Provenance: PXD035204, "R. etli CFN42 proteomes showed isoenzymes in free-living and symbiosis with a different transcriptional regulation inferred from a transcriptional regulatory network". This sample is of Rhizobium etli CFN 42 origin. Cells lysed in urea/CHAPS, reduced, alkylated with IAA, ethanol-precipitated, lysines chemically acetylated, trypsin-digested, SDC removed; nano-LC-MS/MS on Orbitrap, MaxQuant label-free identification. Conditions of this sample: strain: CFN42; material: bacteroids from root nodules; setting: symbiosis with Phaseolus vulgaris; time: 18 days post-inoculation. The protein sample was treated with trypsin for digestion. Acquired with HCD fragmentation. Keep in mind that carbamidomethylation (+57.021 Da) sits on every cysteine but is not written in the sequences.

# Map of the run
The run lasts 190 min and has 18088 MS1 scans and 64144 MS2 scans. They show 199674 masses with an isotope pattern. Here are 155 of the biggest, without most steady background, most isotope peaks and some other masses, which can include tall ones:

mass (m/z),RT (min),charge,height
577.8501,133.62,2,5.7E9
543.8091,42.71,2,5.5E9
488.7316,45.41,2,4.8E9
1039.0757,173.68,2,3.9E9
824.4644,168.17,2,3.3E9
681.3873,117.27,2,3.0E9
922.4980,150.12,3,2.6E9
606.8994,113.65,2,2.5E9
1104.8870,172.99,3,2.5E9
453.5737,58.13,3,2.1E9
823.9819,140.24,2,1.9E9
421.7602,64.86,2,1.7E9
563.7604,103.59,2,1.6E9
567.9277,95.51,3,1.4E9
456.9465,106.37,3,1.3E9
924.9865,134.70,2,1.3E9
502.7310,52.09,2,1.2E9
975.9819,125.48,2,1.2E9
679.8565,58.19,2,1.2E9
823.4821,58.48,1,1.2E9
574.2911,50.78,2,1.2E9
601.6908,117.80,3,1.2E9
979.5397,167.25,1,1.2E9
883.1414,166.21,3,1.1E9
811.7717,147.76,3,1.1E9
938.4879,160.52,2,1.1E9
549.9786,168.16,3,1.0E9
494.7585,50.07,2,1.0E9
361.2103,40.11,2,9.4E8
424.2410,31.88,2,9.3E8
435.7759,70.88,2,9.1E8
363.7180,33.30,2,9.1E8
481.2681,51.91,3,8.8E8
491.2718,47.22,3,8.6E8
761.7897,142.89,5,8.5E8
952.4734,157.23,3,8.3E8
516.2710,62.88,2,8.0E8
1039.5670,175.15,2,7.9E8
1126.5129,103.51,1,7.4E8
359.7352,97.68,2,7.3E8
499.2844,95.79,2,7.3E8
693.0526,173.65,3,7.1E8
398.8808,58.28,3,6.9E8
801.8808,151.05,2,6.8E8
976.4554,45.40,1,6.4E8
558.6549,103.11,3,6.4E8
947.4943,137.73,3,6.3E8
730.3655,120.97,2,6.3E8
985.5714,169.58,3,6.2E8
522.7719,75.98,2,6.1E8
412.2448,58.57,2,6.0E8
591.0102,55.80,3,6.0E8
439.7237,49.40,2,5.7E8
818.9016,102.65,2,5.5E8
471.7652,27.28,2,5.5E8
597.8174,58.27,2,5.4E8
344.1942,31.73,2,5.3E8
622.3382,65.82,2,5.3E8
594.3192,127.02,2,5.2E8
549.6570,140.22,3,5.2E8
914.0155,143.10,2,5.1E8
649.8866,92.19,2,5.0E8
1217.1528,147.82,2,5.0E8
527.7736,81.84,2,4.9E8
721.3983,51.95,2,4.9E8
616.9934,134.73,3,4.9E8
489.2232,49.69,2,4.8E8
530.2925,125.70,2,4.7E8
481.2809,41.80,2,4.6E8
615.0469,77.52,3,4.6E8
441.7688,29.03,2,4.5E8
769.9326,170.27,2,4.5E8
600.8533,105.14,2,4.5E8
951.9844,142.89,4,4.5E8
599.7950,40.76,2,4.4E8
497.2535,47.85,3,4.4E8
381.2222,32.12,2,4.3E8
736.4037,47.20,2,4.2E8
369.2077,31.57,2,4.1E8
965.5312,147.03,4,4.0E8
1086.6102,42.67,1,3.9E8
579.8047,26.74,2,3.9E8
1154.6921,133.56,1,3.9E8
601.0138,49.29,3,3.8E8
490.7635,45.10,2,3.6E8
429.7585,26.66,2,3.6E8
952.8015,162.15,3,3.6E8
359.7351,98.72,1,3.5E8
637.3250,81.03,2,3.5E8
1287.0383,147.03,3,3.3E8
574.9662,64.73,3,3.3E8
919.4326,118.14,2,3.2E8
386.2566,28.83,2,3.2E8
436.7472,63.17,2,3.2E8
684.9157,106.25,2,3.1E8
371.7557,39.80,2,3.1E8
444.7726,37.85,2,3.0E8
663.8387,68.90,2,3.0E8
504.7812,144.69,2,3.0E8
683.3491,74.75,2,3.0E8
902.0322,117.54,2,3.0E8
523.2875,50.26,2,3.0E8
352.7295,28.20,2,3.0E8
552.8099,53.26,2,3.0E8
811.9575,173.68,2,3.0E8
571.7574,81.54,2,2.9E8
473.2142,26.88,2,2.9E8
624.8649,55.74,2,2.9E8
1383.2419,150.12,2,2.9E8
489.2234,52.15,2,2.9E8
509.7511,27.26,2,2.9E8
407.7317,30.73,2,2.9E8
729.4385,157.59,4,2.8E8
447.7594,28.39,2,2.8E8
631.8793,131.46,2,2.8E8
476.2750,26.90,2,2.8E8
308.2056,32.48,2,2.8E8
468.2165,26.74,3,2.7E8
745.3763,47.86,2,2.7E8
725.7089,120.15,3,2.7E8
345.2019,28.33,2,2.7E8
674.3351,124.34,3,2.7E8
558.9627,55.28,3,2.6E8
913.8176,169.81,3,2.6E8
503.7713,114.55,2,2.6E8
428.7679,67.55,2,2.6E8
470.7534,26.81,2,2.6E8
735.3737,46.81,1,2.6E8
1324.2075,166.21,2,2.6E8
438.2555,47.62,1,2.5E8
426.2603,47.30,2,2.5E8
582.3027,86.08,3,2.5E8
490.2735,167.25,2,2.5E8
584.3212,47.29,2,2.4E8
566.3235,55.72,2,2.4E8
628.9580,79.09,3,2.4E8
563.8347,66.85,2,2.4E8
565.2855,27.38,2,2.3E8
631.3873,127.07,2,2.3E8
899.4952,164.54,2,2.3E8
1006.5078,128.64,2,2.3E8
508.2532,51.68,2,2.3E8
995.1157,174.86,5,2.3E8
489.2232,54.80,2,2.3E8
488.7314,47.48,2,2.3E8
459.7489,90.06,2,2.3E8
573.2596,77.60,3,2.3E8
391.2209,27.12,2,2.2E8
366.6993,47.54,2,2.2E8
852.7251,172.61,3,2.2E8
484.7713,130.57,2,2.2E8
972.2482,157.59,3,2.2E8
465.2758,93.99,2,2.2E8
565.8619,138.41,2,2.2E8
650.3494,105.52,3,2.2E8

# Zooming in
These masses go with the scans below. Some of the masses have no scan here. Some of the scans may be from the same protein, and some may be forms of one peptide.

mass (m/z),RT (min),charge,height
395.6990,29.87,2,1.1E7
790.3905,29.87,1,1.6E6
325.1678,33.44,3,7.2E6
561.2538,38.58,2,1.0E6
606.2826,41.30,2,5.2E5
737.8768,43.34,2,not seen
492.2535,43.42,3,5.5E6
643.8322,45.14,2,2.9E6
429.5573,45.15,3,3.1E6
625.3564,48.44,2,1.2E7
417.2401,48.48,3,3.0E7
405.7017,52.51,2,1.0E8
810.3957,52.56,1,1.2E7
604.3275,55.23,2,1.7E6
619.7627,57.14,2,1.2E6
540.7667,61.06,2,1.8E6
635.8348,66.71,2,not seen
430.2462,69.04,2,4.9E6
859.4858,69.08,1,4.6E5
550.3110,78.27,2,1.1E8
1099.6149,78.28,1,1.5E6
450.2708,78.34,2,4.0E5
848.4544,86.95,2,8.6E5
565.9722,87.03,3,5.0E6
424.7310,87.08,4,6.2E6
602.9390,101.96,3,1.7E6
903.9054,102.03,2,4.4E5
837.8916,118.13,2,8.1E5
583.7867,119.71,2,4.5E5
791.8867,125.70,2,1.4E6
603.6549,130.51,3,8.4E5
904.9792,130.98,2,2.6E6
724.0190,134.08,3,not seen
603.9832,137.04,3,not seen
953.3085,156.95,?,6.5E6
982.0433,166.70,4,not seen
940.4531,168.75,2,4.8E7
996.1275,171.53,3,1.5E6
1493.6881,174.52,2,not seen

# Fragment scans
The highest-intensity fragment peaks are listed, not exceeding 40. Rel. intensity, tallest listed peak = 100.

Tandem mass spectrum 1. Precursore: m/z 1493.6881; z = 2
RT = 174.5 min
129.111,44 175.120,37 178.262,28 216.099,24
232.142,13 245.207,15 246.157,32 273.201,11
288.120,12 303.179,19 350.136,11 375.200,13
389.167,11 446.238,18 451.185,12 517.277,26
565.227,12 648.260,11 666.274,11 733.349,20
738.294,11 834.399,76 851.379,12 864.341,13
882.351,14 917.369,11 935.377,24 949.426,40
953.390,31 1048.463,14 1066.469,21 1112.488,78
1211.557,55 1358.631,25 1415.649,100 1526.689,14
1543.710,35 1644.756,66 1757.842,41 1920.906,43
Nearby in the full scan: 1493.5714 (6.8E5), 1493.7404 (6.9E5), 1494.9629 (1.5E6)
Candidate: SQYGETSEAIYLTQGFVYDTSEAAEAR
Posterior probability: 99%
From: O-succinylhomoserine sulfhydrylase (metZ, Q2KCU5)
Annotated peaks:
175.12 → y_1
216.10 → b_2
246.16 → y_2
288.12 → GET internal
350.14 → YGE internal
375.20 → y_3
389.17 → TSEA internal
446.24 → y_4
451.19 → YGET internal
517.28 → y_5
565.23 → b_5
648.26 → b_6-H2O
666.27 → b_6
733.35 → y_7
834.40 → y_8
864.34 → b_8-H2O
882.35 → b_8
935.38 → b_9-H2O
949.43 → y_9
953.39 → b_9
1048.46 → b_10-H2O
1066.47 → b_10
1112.49 → y_10
1211.56 → y_11
1358.63 → y_12
1415.65 → y_13
1526.69 → y_14-NH3
1543.71 → y_14
1644.76 → y_15
1757.84 → y_16
1920.91 → y_17

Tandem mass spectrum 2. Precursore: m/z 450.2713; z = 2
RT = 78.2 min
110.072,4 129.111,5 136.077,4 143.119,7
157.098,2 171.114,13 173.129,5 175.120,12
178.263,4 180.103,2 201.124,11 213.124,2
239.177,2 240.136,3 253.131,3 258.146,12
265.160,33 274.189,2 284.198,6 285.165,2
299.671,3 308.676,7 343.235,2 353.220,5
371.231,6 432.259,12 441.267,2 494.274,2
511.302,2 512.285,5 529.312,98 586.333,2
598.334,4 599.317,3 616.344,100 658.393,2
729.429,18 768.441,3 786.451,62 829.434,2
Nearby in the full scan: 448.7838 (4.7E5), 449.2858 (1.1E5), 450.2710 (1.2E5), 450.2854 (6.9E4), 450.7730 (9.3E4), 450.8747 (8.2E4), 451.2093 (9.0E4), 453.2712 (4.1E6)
Candidate: LGISPGTVR
Posterior probability: 99%
From: O-succinylhomoserine sulfhydrylase (metZ, Q2KCU5)
Annotated peaks:
143.12 → a_2
171.11 → b_2
173.13 → IS-CO internal
175.12 → y_1
201.12 → IS internal
240.14 → GIS-H2O internal
258.15 → GIS internal
265.16 → y_5++
274.19 → y_2
284.20 → b_3
299.67 → y_6-H2O++
308.68 → y_6++
343.24 → a_4
353.22 → b_4-H2O
371.23 → b_4
432.26 → y_4
441.27 → parent-H2O++
511.30 → y_5-H2O
512.29 → y_5-NH3
529.31 → y_5
598.33 → y_6-H2O
599.32 → y_6-NH3
616.34 → y_6
729.43 → y_7
768.44 → y_8-H2O
786.45 → y_8

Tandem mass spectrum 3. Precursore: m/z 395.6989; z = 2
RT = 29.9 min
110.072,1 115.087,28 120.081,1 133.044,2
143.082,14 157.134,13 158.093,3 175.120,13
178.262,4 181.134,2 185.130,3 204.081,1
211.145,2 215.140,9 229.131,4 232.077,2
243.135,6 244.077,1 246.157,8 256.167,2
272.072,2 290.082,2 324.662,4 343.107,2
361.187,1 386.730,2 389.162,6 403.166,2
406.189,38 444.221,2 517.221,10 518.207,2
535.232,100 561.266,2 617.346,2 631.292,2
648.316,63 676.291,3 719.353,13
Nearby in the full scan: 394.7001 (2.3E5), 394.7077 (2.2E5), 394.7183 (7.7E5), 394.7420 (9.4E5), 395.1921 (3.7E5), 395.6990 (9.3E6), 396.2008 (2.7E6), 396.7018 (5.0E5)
Candidate: AAIECAR
Posterior probability: 99%
From: Cysteine desulfurase (nifS-1, A0AAN1EJZ6)
Annotated peaks:
115.09 → a_2
133.04 → imm. C(cam)
143.08 → b_2
157.13 → AI-CO internal
158.09 → y_1-NH3
175.12 → y_1
185.13 → AI internal
204.08 → CA-CO internal
215.14 → IE-CO internal
229.13 → y_2-NH3
232.08 → CA internal
243.14 → IE internal
246.16 → y_2
256.17 → b_3
272.07 → EC-H2O internal
290.08 → EC internal
324.66 → y_5++
389.16 → y_3-NH3
403.17 → IEC internal
406.19 → y_3
517.22 → y_4-H2O
518.21 → y_4-NH3
535.23 → y_4
631.29 → y_5-NH3
648.32 → y_5
719.35 → y_6

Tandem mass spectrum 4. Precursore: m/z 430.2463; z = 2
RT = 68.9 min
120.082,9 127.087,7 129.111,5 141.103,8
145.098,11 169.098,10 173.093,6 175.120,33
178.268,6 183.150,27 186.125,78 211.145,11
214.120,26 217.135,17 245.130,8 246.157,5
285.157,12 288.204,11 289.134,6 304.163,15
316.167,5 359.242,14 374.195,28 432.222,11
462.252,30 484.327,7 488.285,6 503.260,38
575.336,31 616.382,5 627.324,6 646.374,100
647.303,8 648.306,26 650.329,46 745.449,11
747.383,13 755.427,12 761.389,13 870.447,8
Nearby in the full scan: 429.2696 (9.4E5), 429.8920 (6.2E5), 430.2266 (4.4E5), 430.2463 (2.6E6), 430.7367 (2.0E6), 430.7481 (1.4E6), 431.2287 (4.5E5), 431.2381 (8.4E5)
Candidate: NVAIGVMR
Posterior probability: 99%
From: Cysteine desulfurase (nifS-1, A0AAN1EJZ6)
Annotated peaks:
175.12 → y_1
186.13 → a_2
214.12 → b_2
285.16 → b_3
289.13 → y_2-NH3
462.25 → y_4
575.34 → y_5
646.37 → y_6
745.45 → y_7

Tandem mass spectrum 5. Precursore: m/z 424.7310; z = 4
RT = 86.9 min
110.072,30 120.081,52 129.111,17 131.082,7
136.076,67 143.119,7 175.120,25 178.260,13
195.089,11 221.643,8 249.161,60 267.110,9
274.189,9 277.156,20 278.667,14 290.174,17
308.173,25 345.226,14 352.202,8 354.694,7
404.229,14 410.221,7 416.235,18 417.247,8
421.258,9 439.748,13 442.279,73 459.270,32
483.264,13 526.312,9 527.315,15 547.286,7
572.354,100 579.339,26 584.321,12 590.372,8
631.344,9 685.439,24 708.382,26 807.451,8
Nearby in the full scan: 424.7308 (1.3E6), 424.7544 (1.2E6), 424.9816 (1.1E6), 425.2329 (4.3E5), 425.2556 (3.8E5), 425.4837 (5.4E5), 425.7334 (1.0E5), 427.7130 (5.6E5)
Candidate: LGHLYFSAVEHPAVR
Posterior probability: 99%
From: Cysteine desulfurase (nifS-1, A0AAN1EJZ6)
Annotated peaks:
110.07 → imm. H
120.08 → imm. F
136.08 → imm. Y
143.12 → a_2
175.12 → y_1
195.09 → GH internal
221.64 → y_4++
249.16 → LY-CO internal
267.11 → EH internal
274.19 → y_2
277.16 → LY internal
290.17 → y_5++
308.17 → b_3
345.23 → y_3
354.69 → y_6++
404.23 → y_7++
421.26 → b_4
439.75 → y_8++
442.28 → y_4
483.26 → y_9++
579.34 → y_5
584.32 → b_5
708.38 → y_6
807.45 → y_7

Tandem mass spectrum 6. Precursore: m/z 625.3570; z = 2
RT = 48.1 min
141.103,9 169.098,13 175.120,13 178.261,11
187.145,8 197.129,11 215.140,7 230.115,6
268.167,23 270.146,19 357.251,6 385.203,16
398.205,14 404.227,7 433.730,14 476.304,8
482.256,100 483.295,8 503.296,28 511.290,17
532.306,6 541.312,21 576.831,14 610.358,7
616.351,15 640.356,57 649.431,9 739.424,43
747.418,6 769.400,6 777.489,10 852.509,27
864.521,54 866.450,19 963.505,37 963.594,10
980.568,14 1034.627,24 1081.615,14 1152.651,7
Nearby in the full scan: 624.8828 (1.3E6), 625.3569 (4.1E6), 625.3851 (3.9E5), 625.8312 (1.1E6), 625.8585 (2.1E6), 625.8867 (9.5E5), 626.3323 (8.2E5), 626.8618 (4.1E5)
Candidate: PATQLVHGGTLR
Posterior probability: 99%
From: O-succinylhomoserine sulfhydrylase (metZ, Q2KCU5)
Annotated peaks:
141.10 → a_2
169.10 → b_2
175.12 → y_1
187.15 → TL-CO internal
197.13 → TL-H2O internal
215.14 → TL internal
230.12 → TQ internal
270.15 → b_3
398.21 → b_4
483.30 → a_5
503.30 → y_5
511.29 → b_5
532.31 → y_10-H2O++
541.31 → y_10++
576.83 → y_11++
610.36 → b_6
616.35 → parent-H2O++
640.36 → y_6
739.42 → y_7
747.42 → b_7
852.51 → y_8
980.57 → y_9
1081.62 → y_10
1152.65 → y_11

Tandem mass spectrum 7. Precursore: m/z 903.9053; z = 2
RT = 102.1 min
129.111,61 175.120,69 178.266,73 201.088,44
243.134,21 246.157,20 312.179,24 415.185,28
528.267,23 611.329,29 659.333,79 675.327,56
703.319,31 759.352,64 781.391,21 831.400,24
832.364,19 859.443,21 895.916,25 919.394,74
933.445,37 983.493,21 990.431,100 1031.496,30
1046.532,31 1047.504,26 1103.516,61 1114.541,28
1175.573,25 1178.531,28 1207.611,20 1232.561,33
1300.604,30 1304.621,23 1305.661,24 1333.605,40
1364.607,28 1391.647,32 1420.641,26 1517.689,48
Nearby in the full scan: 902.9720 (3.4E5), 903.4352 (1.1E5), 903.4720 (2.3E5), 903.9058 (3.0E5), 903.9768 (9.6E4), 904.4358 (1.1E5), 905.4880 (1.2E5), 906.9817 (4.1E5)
Candidate: TGMPSTELASEFDEHR
Posterior probability: 99%
From: Probable glycosyltransferase protein (RHE_CH00766, Q2KC56)
Annotated peaks:
175.12 → y_1
312.18 → y_2
415.19 → PSTE internal
528.27 → PSTEL internal
703.32 → y_5
759.35 → y_13++
832.36 → y_6
919.39 → y_7
990.43 → y_8
1103.52 → y_9
1232.56 → y_10
1333.61 → y_11
1420.64 → y_12
1517.69 → y_13

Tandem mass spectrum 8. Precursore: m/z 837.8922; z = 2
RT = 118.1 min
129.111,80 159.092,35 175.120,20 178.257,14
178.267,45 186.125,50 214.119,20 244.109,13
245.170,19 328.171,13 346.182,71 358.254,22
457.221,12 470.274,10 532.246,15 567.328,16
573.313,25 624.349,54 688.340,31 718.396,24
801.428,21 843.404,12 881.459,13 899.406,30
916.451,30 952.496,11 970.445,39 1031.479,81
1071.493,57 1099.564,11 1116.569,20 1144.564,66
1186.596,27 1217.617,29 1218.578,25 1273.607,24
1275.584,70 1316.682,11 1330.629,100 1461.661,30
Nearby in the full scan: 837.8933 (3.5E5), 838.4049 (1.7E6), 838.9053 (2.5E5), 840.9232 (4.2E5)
Candidate: NVWGFTACDGPPPTR
Posterior probability: 99%
From: Hypothetical conserved protein (RHE_CH04059, Q2K2Y3)
Annotated peaks:
159.09 → imm. W
175.12 → y_1
186.13 → a_2
214.12 → b_2
457.22 → b_4
470.27 → y_4
567.33 → y_5
624.35 → y_6
899.41 → y_8
970.45 → y_9
1071.49 → y_10
1275.58 → y_12
1461.66 → y_13

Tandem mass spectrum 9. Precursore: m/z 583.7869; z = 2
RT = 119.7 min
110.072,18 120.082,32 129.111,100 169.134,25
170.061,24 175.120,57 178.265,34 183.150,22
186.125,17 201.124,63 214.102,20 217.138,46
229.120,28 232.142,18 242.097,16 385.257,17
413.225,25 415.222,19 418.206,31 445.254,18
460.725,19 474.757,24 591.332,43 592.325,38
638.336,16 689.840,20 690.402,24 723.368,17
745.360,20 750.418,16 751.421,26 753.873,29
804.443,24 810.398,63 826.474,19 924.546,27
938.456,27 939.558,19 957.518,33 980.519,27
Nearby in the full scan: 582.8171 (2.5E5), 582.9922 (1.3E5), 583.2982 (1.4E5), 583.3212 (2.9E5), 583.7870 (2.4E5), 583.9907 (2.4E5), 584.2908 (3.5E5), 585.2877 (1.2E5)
Candidate: DIQSMFAQAR
Posterior probability: 99%
From: Probable glycosyltransferase protein (RHE_CH00766, Q2KC56)
Annotated peaks:
120.08 → imm. F
175.12 → y_1
201.12 → a_2
229.12 → b_2
445.25 → y_4
460.73 → y_8-H2O++
592.33 → y_5
723.37 → y_6
810.40 → y_7
938.46 → y_8

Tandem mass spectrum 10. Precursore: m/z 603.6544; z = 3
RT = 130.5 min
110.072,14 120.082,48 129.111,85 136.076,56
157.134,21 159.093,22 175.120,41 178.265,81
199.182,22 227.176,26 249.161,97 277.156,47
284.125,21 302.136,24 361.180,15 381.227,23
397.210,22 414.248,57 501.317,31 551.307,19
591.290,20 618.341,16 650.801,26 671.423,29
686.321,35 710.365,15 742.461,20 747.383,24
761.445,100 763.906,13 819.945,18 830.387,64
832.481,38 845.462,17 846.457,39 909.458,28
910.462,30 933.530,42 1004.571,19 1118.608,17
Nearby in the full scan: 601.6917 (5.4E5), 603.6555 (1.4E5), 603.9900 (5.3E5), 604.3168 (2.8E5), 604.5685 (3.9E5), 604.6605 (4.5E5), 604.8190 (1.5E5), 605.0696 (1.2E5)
Candidate: LYLDWNATAPLHPAAR
Posterior probability: 99%
From: Cysteine desulfurase (nifS-1, A0AAN1EJZ6)
Annotated peaks:
110.07 → imm. H
136.08 → imm. Y
159.09 → imm. W
175.12 → y_1
249.16 → a_2
277.16 → b_2
381.23 → y_7++
414.25 → y_4
551.31 → y_5
710.37 → y_13++
761.45 → y_7
832.48 → y_8
933.53 → y_9
1004.57 → y_10
1118.61 → y_11

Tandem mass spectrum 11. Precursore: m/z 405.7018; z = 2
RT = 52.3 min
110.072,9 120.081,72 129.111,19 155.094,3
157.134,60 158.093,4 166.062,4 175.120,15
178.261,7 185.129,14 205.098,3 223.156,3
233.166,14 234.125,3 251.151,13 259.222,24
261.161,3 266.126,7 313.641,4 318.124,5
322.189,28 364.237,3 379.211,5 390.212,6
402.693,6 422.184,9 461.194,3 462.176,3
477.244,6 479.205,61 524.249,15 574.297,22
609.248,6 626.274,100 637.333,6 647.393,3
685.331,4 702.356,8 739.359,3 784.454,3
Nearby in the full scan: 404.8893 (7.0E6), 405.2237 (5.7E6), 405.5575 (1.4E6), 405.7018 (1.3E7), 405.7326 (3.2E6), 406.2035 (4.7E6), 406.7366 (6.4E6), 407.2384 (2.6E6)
Candidate: ALFGSCR
Posterior probability: 99%
From: O-succinylhomoserine sulfhydrylase (metZ, Q2KCU5)
Annotated peaks:
120.08 → imm. F
157.13 → a_2
158.09 → y_1-NH3
175.12 → y_1
185.13 → b_2
205.10 → FG internal
313.64 → y_5++
318.12 → y_2-NH3
422.18 → y_3
461.19 → y_4-H2O
462.18 → y_4-NH3
479.21 → y_4
609.25 → y_5-NH3
626.27 → y_5
739.36 → y_6
Another precursor seems to contribute: FLLHQPSGGTR, 3+, precursor 404.89. Ions: b_2 261.16, y_4 390.21, y_5 477.24, y_6 574.30, y_7 702.36

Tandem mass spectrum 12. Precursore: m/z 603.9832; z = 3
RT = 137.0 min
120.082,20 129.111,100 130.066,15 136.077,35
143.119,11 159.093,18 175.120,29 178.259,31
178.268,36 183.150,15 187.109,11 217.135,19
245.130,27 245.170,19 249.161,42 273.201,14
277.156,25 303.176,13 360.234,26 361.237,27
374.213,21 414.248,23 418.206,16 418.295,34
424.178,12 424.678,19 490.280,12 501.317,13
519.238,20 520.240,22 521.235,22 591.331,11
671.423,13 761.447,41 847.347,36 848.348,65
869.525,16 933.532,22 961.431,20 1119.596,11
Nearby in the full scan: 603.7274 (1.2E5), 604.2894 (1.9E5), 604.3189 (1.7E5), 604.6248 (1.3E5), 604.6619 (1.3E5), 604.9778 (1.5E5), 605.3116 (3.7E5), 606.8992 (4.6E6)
Against scan 10, this peptide measures about 0.99 Da heavier. Recurring here: scan 10's b_2, y_1, y_4, y_7 and y_9. Shifted by that mass: scan 10's y_11 to 1119.60.
Candidate: LYLDWN(deam)ATAPLHPAAR
Posterior probability: 85%
From: Cysteine desulfurase (nifS-1, A0AAN1EJZ6)
Annotated peaks:
136.08 → imm. Y
159.09 → imm. W
175.12 → y_1
249.16 → a_2
277.16 → b_2
414.25 → y_4
761.45 → y_7
933.53 → y_9
961.43 → b_8-NH3
1119.60 → y_11

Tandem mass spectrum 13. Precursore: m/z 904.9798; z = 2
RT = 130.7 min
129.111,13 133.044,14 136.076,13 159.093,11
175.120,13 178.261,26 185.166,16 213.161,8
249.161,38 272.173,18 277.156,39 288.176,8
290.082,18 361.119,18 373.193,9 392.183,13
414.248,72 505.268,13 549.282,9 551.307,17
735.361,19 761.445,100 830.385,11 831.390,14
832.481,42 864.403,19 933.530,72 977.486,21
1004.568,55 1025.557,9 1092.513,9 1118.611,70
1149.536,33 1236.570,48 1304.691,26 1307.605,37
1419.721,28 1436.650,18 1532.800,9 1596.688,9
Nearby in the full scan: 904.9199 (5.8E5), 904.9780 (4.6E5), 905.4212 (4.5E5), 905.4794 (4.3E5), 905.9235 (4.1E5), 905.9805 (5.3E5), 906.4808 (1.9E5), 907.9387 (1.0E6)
The same neutral mass as scan 10, at another charge and at about the same time. Shared peaks include that scan's y_1, y_4, y_5, y_7, y_8, y_9, y_10 and y_11.
Candidate: LYLDWNATAPLHPAAR
Posterior probability: 99%
From: Cysteine desulfurase (nifS-1, A0AAN1EJZ6)
Annotated peaks:
136.08 → imm. Y
159.09 → imm. W
175.12 → y_1
249.16 → a_2
277.16 → b_2
392.18 → YLD internal
414.25 → y_4
505.27 → b_4
551.31 → y_5
761.45 → y_7
832.48 → y_8
933.53 → y_9
1004.57 → y_10
1118.61 → y_11
1304.69 → y_12
1419.72 → y_13
1532.80 → y_14
Another precursor seems to contribute: VLCEASGDIEWNYPR, 2+, precursor 904.92. Ions: b_2 213.16, y_2 272.17, b_3 373.19, y_4 549.28, y_5 735.36, y_6 864.40, y_7 977.49, y_8 1092.51, y_9 1149.54, y_10 1236.57, y_11 1307.61, y_12 1436.65, y_13 1596.69

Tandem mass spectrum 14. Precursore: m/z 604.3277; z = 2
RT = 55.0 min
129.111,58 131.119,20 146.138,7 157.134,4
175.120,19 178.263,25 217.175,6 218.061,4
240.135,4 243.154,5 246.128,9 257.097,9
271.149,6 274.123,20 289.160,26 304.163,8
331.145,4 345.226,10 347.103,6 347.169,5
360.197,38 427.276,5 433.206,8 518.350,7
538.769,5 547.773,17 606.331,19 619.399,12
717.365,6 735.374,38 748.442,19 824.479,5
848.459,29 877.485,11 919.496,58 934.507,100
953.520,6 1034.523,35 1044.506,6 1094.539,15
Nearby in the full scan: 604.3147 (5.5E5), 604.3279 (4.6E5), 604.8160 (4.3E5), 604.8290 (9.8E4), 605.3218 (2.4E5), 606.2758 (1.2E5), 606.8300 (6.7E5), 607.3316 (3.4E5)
Candidate: not identified

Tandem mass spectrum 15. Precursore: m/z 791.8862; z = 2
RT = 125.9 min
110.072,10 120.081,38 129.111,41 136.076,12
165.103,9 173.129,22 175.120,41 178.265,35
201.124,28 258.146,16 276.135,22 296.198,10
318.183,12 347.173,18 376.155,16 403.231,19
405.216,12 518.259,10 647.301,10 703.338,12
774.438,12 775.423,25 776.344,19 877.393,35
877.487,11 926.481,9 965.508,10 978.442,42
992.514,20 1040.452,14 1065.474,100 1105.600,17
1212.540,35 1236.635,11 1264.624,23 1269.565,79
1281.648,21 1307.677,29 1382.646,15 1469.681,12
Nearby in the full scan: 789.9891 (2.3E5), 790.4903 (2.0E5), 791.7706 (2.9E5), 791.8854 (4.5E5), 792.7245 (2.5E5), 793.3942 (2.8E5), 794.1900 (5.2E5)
Candidate: ISLGFSTTEEDIDR
Posterior probability: 99%
From: Cysteine desulfurase (nifS-1, A0AAN1EJZ6)
Annotated peaks:
120.08 → imm. F
173.13 → a_2
175.12 → y_1
201.12 → b_2
258.15 → SLG internal
296.20 → b_3-H2O
318.18 → LGF internal
403.23 → y_3
405.22 → SLGF internal
518.26 → y_4
647.30 → y_5
776.34 → y_6
877.39 → y_7
978.44 → y_8
1065.47 → y_9
1212.54 → y_10
1269.57 → y_11
1382.65 → y_12
1469.68 → y_13

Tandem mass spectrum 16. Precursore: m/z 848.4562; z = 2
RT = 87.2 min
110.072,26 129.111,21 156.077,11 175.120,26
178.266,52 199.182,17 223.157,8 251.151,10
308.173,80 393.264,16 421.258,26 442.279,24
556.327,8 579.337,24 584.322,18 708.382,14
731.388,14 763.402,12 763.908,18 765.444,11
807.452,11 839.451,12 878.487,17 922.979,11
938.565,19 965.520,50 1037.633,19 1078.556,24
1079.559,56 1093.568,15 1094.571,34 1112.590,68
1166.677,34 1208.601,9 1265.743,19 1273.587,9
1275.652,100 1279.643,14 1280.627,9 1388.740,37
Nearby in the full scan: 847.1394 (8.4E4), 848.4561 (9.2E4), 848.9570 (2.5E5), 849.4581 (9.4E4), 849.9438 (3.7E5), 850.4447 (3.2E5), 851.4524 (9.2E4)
The same neutral mass as scan 5, at another charge and at about the same time. The peaks in common include scan 5's b_3, b_4, b_5, y_1, y_4, y_5, y_6 and y_7.
Candidate: LGHLYFSAVEHPAVR
Posterior probability: 99%
From: Cysteine desulfurase (nifS-1, A0AAN1EJZ6)
Annotated peaks:
110.07 → imm. H
175.12 → y_1
223.16 → HL-CO internal
251.15 → HL internal
308.17 → b_3
393.26 → a_4
421.26 → b_4
442.28 → y_4
556.33 → a_5
579.34 → y_5
584.32 → b_5
708.38 → y_6
731.39 → b_6
763.40 → y_13++
763.91 → y_13++ 13C
807.45 → y_7
839.45 → parent-H2O++
878.49 → y_8
965.52 → y_9
1094.57 → y_10-H2O
1112.59 → y_10
1275.65 → y_11
1388.74 → y_12

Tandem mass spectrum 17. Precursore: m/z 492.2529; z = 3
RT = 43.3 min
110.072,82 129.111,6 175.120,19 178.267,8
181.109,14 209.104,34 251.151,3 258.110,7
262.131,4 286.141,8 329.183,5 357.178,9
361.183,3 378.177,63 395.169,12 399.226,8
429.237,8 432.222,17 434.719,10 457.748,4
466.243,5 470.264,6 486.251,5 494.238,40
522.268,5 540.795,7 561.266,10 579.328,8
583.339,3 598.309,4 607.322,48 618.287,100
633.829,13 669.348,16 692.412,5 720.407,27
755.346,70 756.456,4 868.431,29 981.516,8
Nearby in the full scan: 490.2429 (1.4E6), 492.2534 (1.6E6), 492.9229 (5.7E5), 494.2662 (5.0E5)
Candidate: HAADVIIHGEAGER
Posterior probability: 99%
From: Cysteine desulfurase (nifS-1, A0AAN1EJZ6)
Annotated peaks:
110.07 → imm. H
175.12 → y_1
181.11 → a_2
209.10 → b_2
251.15 → IH internal
258.11 → AAD internal
262.13 → b_3-H2O
286.14 → ADV internal
357.18 → AADV internal
361.18 → y_3
378.18 → y_7++
395.17 → b_4
399.23 → ADVI internal
429.24 → b_8++
432.22 → y_4
434.72 → y_8++
457.75 → b_9++
466.24 → a_5
486.25 → parent-H2O+++
494.24 → b_5
522.27 → b_10++
540.80 → y_10++
561.27 → y_5
579.33 → a_6
598.31 → y_11++
607.32 → b_6
618.29 → y_6
633.83 → y_12++
669.35 → y_13++
692.41 → a_7
720.41 → b_7
755.35 → y_7
868.43 → y_8
981.52 → y_9

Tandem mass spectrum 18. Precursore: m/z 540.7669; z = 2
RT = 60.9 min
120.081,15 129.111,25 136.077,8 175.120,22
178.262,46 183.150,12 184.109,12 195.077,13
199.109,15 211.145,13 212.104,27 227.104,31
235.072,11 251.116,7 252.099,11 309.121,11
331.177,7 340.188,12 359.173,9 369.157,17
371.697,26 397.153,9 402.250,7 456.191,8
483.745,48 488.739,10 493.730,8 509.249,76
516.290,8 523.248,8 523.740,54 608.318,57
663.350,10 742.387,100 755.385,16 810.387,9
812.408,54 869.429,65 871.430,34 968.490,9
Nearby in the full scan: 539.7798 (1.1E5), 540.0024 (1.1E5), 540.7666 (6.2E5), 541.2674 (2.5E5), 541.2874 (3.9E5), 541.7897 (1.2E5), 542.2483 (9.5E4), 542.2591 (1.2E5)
Candidate: NPGGFVGYNR
Posterior probability: 99%
From: Hypothetical conserved protein (RHE_CH04059, Q2K2Y3)
Annotated peaks:
120.08 → imm. F
136.08 → imm. Y
175.12 → y_1
184.11 → a_2
195.08 → b_2-NH3
212.10 → b_2
251.12 → b_3-H2O
252.10 → b_3-NH3
309.12 → b_4-NH3
359.17 → PGGF internal
456.19 → b_5-NH3
483.75 → y_9++
509.25 → y_4
608.32 → y_5
755.39 → y_6
812.41 → y_7
869.43 → y_8

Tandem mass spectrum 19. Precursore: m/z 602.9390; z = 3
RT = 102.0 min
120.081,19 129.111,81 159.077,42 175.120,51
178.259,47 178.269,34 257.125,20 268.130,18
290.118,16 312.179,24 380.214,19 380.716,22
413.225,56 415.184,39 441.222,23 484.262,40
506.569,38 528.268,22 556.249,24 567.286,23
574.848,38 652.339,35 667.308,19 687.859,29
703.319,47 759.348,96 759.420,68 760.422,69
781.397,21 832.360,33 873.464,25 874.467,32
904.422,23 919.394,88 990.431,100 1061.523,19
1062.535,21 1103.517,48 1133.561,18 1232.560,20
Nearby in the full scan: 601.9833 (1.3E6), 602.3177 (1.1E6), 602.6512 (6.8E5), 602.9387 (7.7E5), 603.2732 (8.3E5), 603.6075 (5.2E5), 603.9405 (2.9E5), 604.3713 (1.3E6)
The same neutral mass as scan 7, at another charge and at about the same time. Recurring here: scan 7's y_2, y_5, y_6, y_7, y_8, y_9, y_10 and y_13++.
Candidate: TGMPSTELASEFDEHR
Posterior probability: 99%
From: Probable glycosyltransferase protein (RHE_CH00766, Q2KC56)
Annotated peaks:
120.08 → imm. F
159.08 → b_2
175.12 → y_1
290.12 → b_3
312.18 → y_2
415.18 → PSTE internal
441.22 → y_3
506.57 → y_13+++
528.27 → PSTEL internal
556.25 → y_4
667.31 → y_11++
703.32 → y_5
759.35 → y_13++
832.36 → y_6
919.39 → y_7
990.43 → y_8
1103.52 → y_9
1232.56 → y_10

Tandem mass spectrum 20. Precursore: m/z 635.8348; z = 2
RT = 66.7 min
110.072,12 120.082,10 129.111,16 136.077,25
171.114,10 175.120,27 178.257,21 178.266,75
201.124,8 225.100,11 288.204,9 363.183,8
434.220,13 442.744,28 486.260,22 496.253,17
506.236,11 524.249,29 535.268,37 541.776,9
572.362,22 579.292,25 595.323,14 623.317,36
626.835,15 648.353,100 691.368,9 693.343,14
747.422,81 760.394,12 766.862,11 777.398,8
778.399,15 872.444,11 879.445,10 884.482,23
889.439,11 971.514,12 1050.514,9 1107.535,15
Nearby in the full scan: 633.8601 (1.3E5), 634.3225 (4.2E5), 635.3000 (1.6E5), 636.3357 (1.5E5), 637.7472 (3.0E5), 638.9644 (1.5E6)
Candidate: LGESHVLTAMGR
Posterior probability: 99%
From: Cysteine desulfurase (nifS-1, A0AAN1EJZ6)
Annotated peaks:
110.07 → imm. H
171.11 → b_2
175.12 → y_1
225.10 → SH internal
363.18 → y_3
434.22 → y_4
442.74 → y_8++
486.26 → y_9++
496.25 → a_5
506.24 → b_5-H2O
524.25 → b_5
535.27 → y_5
541.78 → y_10-H2O++
579.29 → y_11++
595.32 → a_6
623.32 → b_6
626.84 → parent-H2O++
648.35 → y_6
747.42 → y_7
884.48 → y_8
971.51 → y_9

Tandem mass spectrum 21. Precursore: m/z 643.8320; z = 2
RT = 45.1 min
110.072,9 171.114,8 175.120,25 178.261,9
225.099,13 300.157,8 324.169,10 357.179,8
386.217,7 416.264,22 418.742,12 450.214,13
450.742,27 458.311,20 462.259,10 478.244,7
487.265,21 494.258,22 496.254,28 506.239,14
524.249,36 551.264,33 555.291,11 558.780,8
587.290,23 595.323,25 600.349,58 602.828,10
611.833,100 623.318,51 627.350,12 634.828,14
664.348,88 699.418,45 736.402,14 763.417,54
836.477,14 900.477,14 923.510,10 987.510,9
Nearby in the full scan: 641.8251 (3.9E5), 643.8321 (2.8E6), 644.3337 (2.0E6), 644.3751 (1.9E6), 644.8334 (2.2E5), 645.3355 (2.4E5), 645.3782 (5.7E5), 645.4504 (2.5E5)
Compared with scan 20, this peptide measures about 15.99 Da heavier. The peaks in common include scan 20's b_2, b_5, b_6 and y_1. Moved by the same mass: that scan's y_4 to 450.21, y_5 to 551.26, y_6 to 664.35, y_7 to 763.42, y_8 to 900.48.
Candidate: LGESHVLTAM(ox)GR
Posterior probability: 99%
From: Cysteine desulfurase (nifS-1, A0AAN1EJZ6)
Annotated peaks:
110.07 → imm. H
171.11 → b_2
175.12 → y_1
225.10 → SH internal
300.16 → b_3
324.17 → SHV internal
386.22 → y_4-CH4SO
418.74 → y_8-CH4SO++
450.21 → y_4
450.74 → y_8++
462.26 → y_9-CH4SO++
487.27 → y_5-CH4SO
494.26 → y_9++
496.25 → a_5
506.24 → b_5-H2O
524.25 → b_5
551.26 → y_5
555.29 → y_11-CH4SO++
558.78 → y_10++
587.29 → y_11++
595.32 → a_6
600.35 → y_6-CH4SO
611.83 → parent-CH4SO++
623.32 → b_6
634.83 → parent-H2O++
664.35 → y_6
699.42 → y_7-CH4SO
736.40 → b_7
763.42 → y_7
836.48 → y_8-CH4SO
900.48 → y_8
923.51 → y_9-CH4SO
987.51 → y_9

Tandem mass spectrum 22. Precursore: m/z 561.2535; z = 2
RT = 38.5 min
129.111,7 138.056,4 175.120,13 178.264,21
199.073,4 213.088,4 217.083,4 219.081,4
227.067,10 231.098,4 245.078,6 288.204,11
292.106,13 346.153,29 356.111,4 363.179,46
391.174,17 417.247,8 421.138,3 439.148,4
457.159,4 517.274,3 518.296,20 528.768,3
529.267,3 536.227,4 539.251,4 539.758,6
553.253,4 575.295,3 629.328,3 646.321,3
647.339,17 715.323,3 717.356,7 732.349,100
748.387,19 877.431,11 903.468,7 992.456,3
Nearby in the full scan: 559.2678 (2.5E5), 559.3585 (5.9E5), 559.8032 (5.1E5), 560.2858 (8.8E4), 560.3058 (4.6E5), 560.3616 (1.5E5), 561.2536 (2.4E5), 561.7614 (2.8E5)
Candidate: EDETETEIR
Posterior probability: 99%
From: Hypothetical conserved protein (RHE_CH04059, Q2K2Y3)
Annotated peaks:
175.12 → y_1
217.08 → a_2
227.07 → b_2-H2O
245.08 → b_2
288.20 → y_2
356.11 → b_3-H2O
417.25 → y_3
457.16 → b_4-H2O
518.30 → y_4
629.33 → y_5-H2O
647.34 → y_5
748.39 → y_6
877.43 → y_7
992.46 → y_8

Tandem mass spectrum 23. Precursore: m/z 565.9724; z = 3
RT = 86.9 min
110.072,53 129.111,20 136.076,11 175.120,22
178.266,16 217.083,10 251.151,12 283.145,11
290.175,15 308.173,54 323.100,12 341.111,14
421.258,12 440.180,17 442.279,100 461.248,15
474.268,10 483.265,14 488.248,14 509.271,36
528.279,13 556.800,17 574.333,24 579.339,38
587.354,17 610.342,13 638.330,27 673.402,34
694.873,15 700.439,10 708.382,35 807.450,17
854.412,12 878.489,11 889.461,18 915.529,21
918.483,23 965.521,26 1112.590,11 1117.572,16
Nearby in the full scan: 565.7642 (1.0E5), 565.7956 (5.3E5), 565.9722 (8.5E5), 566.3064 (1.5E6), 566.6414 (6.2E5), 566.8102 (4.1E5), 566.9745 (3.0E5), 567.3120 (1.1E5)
The same neutral mass as scan 5, at another charge and at about the same time. The peaks in common include that scan's b_4, y_1, y_4, y_5, y_5++, y_6, y_7 and y_9++.
Candidate: LGHLYFSAVEHPAVR
Posterior probability: 99%
From: Cysteine desulfurase (nifS-1, A0AAN1EJZ6)
Annotated peaks:
110.07 → imm. H
136.08 → imm. Y
175.12 → y_1
251.15 → HL internal
290.18 → y_5++
308.17 → b_3
421.26 → b_4
442.28 → y_4
483.27 → y_9++
509.27 → y_13+++
528.28 → y_14+++
556.80 → y_10++
579.34 → y_5
638.33 → y_11++
694.87 → y_12++
708.38 → y_6
807.45 → y_7
878.49 → y_8
889.46 → b_8
965.52 → y_9
1112.59 → y_10
1117.57 → b_10
Another precursor seems to contribute: SEGSAILDAIR, 2+, precursor 566.31. Ions: b_2 217.08, y_4 474.27, y_5 587.35, y_6 700.44, y_9 915.53

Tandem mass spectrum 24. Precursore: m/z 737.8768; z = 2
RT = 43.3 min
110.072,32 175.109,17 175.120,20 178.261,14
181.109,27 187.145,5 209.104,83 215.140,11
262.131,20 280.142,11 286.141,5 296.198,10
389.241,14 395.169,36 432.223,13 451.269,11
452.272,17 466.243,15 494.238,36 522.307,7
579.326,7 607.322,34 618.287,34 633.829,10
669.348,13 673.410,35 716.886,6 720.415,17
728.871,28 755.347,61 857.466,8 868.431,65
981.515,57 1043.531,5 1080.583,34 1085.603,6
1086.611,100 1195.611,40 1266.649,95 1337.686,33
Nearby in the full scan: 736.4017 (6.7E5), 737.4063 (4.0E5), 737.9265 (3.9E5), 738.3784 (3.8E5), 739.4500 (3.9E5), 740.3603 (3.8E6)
Same neutral mass as scan 17, at another charge and at about the same time. The peaks in common include that scan's y_1, y_4, y_6, y_7, y_8, y_9, y_12++ and y_13++.
Candidate: HAADVIIHGEAGER
Posterior probability: 99%
From: Cysteine desulfurase (nifS-1, A0AAN1EJZ6)
Annotated peaks:
110.07 → imm. H
175.12 → y_1
181.11 → a_2
209.10 → b_2
262.13 → b_3-H2O
280.14 → b_3
286.14 → ADV internal
395.17 → b_4
432.22 → y_4
466.24 → a_5
494.24 → b_5
579.33 → a_6
607.32 → b_6
618.29 → y_6
633.83 → y_12++
669.35 → y_13++
728.87 → parent-H2O++
755.35 → y_7
857.47 → b_8
868.43 → y_8
981.52 → y_9
1043.53 → b_10
1080.58 → y_10
1195.61 → y_11
1266.65 → y_12
1337.69 → y_13

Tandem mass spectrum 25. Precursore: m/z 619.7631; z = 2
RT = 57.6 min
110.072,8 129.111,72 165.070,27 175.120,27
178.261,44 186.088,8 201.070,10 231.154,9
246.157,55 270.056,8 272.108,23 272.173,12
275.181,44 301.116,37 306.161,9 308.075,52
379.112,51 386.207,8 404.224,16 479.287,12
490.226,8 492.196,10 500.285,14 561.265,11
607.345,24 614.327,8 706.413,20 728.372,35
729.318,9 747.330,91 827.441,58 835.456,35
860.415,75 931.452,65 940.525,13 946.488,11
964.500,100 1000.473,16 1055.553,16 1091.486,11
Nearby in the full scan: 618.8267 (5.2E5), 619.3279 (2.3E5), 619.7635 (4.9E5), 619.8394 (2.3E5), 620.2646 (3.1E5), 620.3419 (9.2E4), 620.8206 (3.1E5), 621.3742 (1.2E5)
Candidate: M(ox)CALEGAEDAR
Posterior probability: 99%
From: O-succinylhomoserine sulfhydrylase (metZ, Q2KCU5)
Annotated peaks:
175.12 → y_1
246.16 → y_2
308.08 → b_2
379.11 → b_3
490.23 → y_4
492.20 → b_4
561.27 → y_5
729.32 → y_7-H2O
747.33 → y_7
860.42 → y_8
931.45 → y_9
1091.49 → y_10

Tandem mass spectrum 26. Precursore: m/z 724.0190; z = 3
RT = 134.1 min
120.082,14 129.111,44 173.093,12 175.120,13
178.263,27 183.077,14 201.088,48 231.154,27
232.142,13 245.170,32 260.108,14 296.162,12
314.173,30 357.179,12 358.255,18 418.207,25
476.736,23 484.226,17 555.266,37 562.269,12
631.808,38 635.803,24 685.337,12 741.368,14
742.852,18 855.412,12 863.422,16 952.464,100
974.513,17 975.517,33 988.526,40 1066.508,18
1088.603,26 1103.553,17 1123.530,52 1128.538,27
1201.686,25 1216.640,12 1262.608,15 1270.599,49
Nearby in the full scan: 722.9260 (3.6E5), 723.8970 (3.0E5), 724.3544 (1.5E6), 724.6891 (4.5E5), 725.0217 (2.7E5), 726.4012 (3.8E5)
Candidate: EAIMGAIDVFGNPNSVHGEGR
Posterior probability: 99%
From: Cysteine desulfurase (nifS-1, A0AAN1EJZ6)
Annotated peaks:
120.08 → imm. F
173.09 → a_2
175.12 → y_1
183.08 → b_2-H2O
201.09 → b_2
232.14 → y_2
260.11 → MGA internal
296.16 → b_3-H2O
314.17 → b_3
357.18 → GAID internal
418.21 → y_4
476.74 → y_9++
484.23 → b_5-H2O
555.27 → y_5
562.27 → y_11++
635.80 → y_12++
685.34 → y_13++
741.37 → y_7
742.85 → y_14++
855.41 → y_8
863.42 → y_17++
952.46 → y_9
1066.51 → y_10
1123.53 → y_11
1270.60 → y_12

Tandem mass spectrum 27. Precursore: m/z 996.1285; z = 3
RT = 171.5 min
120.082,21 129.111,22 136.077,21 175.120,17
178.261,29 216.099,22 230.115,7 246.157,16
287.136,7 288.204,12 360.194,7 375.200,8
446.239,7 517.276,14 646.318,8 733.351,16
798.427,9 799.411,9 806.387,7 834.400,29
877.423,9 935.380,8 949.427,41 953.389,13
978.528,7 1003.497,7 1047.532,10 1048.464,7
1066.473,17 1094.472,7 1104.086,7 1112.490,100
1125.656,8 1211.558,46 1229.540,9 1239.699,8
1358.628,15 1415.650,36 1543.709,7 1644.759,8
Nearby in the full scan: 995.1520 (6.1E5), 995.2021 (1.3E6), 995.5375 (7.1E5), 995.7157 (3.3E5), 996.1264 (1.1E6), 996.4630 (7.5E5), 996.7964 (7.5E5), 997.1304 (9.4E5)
Same neutral mass as scan 1, in a different charge state, but 3 min earlier. Recurring here: scan 1's y_8, y_9, y_10, y_11, y_12, y_13, y_14 and y_15.
Candidate: SQYGETSEAIYLTQGFVYDTSEAAEAR
Posterior probability: 99%
From: O-succinylhomoserine sulfhydrylase (metZ, Q2KCU5)
Annotated peaks:
120.08 → imm. F
136.08 → imm. Y
175.12 → y_1
216.10 → b_2
230.12 → TQ internal
246.16 → y_2
287.14 → TQG internal
375.20 → y_3
446.24 → y_4
517.28 → y_5
646.32 → y_6
733.35 → y_7
834.40 → y_8
935.38 → b_9-H2O
949.43 → y_9
953.39 → b_9
1048.46 → b_10-H2O
1066.47 → b_10
1094.47 → y_10-H2O
1112.49 → y_10
1211.56 → y_11
1229.54 → b_11
1358.63 → y_12
1415.65 → y_13
1543.71 → y_14
1644.76 → y_15

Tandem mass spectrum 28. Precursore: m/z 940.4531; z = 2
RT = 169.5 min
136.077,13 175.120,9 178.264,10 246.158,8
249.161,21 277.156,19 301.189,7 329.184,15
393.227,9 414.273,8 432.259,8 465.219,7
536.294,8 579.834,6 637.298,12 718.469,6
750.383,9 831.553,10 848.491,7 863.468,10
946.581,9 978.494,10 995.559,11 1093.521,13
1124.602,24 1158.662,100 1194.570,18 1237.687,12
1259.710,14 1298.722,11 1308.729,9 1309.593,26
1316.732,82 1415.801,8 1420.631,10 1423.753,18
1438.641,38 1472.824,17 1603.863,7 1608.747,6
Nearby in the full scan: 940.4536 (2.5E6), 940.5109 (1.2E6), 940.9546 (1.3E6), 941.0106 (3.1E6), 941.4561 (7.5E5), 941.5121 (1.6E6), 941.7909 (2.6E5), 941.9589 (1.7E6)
Candidate: LSAGIEDTDDLIEDFAR
Posterior probability: 99%
From: O-succinylhomoserine sulfhydrylase (metZ, Q2KCU5)
Annotated peaks:
175.12 → y_1
246.16 → y_2
301.19 → a_4
329.18 → b_4
393.23 → y_3
637.30 → y_5
750.38 → y_6
863.47 → y_7
978.49 → y_8
1093.52 → y_9
1194.57 → y_10
1309.59 → y_11
1420.63 → y_12-H2O
1438.64 → y_12
1608.75 → y_14

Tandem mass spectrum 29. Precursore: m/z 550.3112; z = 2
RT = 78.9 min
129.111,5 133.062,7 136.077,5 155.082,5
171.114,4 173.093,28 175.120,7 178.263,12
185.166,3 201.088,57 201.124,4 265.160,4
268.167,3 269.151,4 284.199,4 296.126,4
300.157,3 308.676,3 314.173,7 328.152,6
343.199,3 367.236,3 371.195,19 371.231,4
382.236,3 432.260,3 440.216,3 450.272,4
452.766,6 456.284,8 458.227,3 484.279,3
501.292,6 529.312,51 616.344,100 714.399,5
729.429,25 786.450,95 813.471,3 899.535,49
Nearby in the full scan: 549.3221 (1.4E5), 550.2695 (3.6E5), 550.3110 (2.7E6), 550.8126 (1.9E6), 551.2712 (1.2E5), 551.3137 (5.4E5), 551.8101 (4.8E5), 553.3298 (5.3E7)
Against scan 2, the neutral mass is about 200.08 Da heavier. Recurring here: scan 2's y_1, y_4, y_5, y_5++, y_6, y_6++, y_7 and y_8. Moved by the same mass: that scan's b_2 to 371.20 (b_4 here), b_3 to 484.28 (b_5 here).
Candidate: AELGISPGTVR
Posterior probability: 99%
From: O-succinylhomoserine sulfhydrylase (metZ, Q2KCU5)
Annotated peaks:
155.08 → PG internal
171.11 → LG internal
173.09 → a_2
175.12 → y_1
201.09 → b_2
201.12 → IS internal
265.16 → y_5++
284.20 → LGI internal
300.16 → ELG internal
308.68 → y_6++
314.17 → b_3
343.20 → a_4
371.20 → b_4
371.23 → LGIS internal
432.26 → y_4
450.27 → y_9++
456.28 → a_5
484.28 → b_5
529.31 → y_5
616.34 → y_6
729.43 → y_7
786.45 → y_8
899.54 → y_9

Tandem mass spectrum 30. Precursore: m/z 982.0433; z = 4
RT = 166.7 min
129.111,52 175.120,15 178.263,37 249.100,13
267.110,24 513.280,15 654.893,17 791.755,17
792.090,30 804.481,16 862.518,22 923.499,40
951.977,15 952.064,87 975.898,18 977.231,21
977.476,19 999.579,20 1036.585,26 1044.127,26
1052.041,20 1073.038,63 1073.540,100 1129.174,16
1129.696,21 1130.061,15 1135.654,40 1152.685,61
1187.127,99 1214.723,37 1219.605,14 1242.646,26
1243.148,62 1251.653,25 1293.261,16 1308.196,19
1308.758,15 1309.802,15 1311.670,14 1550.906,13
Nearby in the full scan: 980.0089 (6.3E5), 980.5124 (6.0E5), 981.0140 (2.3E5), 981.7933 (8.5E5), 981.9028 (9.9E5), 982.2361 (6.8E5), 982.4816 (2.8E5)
Candidate: unknown

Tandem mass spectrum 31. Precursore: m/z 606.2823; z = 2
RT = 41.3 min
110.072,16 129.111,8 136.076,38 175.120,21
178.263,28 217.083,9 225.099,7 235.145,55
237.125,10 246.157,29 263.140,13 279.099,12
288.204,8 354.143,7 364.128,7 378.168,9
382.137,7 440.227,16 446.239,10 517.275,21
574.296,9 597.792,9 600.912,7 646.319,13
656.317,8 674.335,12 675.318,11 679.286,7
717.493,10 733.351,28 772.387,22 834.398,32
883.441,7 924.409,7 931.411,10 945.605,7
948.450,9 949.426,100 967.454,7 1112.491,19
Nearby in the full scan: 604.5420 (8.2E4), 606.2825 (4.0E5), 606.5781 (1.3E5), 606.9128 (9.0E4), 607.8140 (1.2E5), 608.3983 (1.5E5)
Compared with scan 1, the neutral mass is about 1774.81 Da lighter. Recurring here: that scan's y_1, y_2, y_4, y_5, y_7, y_8, y_9 and y_10.
Candidate: VYDTSEAAEAR
Posterior probability: 99%
From: O-succinylhomoserine sulfhydrylase (metZ, Q2KCU5)
Annotated peaks:
136.08 → imm. Y
175.12 → y_1
217.08 → DT internal
235.15 → a_2
246.16 → y_2
263.14 → b_2
279.10 → YD internal
378.17 → b_3
446.24 → y_4
517.28 → y_5
646.32 → y_6
733.35 → y_7
834.40 → y_8
931.41 → y_9-H2O
949.43 → y_9
1112.49 → y_10

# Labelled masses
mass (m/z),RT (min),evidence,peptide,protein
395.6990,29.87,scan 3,AAIECAR,nifS-1
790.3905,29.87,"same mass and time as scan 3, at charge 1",AAIECAR,nifS-1
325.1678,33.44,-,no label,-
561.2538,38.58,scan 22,EDETETEIR,Hypothetical conserved protein (Q2K2Y3)
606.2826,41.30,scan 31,VYDTSEAAEAR,metZ
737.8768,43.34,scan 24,HAADVIIHGEAGER,nifS-1
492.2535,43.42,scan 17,HAADVIIHGEAGER,nifS-1
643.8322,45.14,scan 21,LGESHVLTAM(ox)GR,nifS-1
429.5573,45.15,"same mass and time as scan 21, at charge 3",LGESHVLTAM(ox)GR,nifS-1
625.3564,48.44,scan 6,PATQLVHGGTLR,metZ
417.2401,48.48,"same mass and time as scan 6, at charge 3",PATQLVHGGTLR,metZ
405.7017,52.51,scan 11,ALFGSCR,metZ
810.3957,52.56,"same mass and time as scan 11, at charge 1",ALFGSCR,metZ
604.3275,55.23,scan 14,no label,-
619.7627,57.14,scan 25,M(ox)CALEGAEDAR,metZ
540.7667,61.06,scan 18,NPGGFVGYNR,Hypothetical conserved protein (Q2K2Y3)
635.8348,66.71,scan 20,LGESHVLTAMGR,nifS-1
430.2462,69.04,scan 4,NVAIGVMR,nifS-1
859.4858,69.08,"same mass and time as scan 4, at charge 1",NVAIGVMR,nifS-1
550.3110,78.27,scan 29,AELGISPGTVR,metZ
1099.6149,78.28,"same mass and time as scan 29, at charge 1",AELGISPGTVR,metZ
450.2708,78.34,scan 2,LGISPGTVR,metZ
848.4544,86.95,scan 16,LGHLYFSAVEHPAVR,nifS-1
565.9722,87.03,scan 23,LGHLYFSAVEHPAVR,nifS-1
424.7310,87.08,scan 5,LGHLYFSAVEHPAVR,nifS-1
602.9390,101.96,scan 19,TGMPSTELASEFDEHR,Probable glycosyltransferase protein (Q2KC56)
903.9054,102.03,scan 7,TGMPSTELASEFDEHR,Probable glycosyltransferase protein (Q2KC56)
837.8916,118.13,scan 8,NVWGFTACDGPPPTR,Hypothetical conserved protein (Q2K2Y3)
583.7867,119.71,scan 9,DIQSMFAQAR,Probable glycosyltransferase protein (Q2KC56)
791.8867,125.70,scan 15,ISLGFSTTEEDIDR,nifS-1
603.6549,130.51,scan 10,LYLDWNATAPLHPAAR,nifS-1
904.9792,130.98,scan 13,LYLDWNATAPLHPAAR,nifS-1
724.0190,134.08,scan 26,EAIMGAIDVFGNPNSVHGEGR,nifS-1
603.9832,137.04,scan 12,LYLDWN(deam)ATAPLHPAAR,nifS-1
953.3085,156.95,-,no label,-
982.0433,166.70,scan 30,no label,-
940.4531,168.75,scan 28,LSAGIEDTDDLIEDFAR,metZ
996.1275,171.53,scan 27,SQYGETSEAIYLTQGFVYDTSEAAEAR,metZ
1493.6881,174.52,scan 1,SQYGETSEAIYLTQGFVYDTSEAAEAR,metZ

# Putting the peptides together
- Scans 1, 2, 6, 11, 25, 27, 28, 29 and 31: 8 peptides of O-succinylhomoserine sulfhydrylase (metZ, Q2KCU5). These scans cover residues 7-45, 70-80, 108-114 and 360-387 of its 394 residues.
- Scans 3, 4, 5, 10, 12, 13, 15, 16, 17, 20, 21, 23, 24 and 26: 8 peptides of Cysteine desulfurase (nifS-1, A0AAN1EJZ6). These scans cover residues 6-42, 46-52, 93-107, 267-274, 284-297, 336-347 and 356-369 of its 388 residues.
- Scans 7, 9 and 19: 2 peptides of Probable glycosyltransferase protein (RHE_CH00766, Q2KC56). These scans cover residues 46-61 and 87-96 of its 443 residues.
- Scans 8, 18 and 22: 3 peptides of Hypothetical conserved protein (RHE_CH04059, Q2K2Y3). These scans cover residues 139-147 and 278-302 of its 443 residues.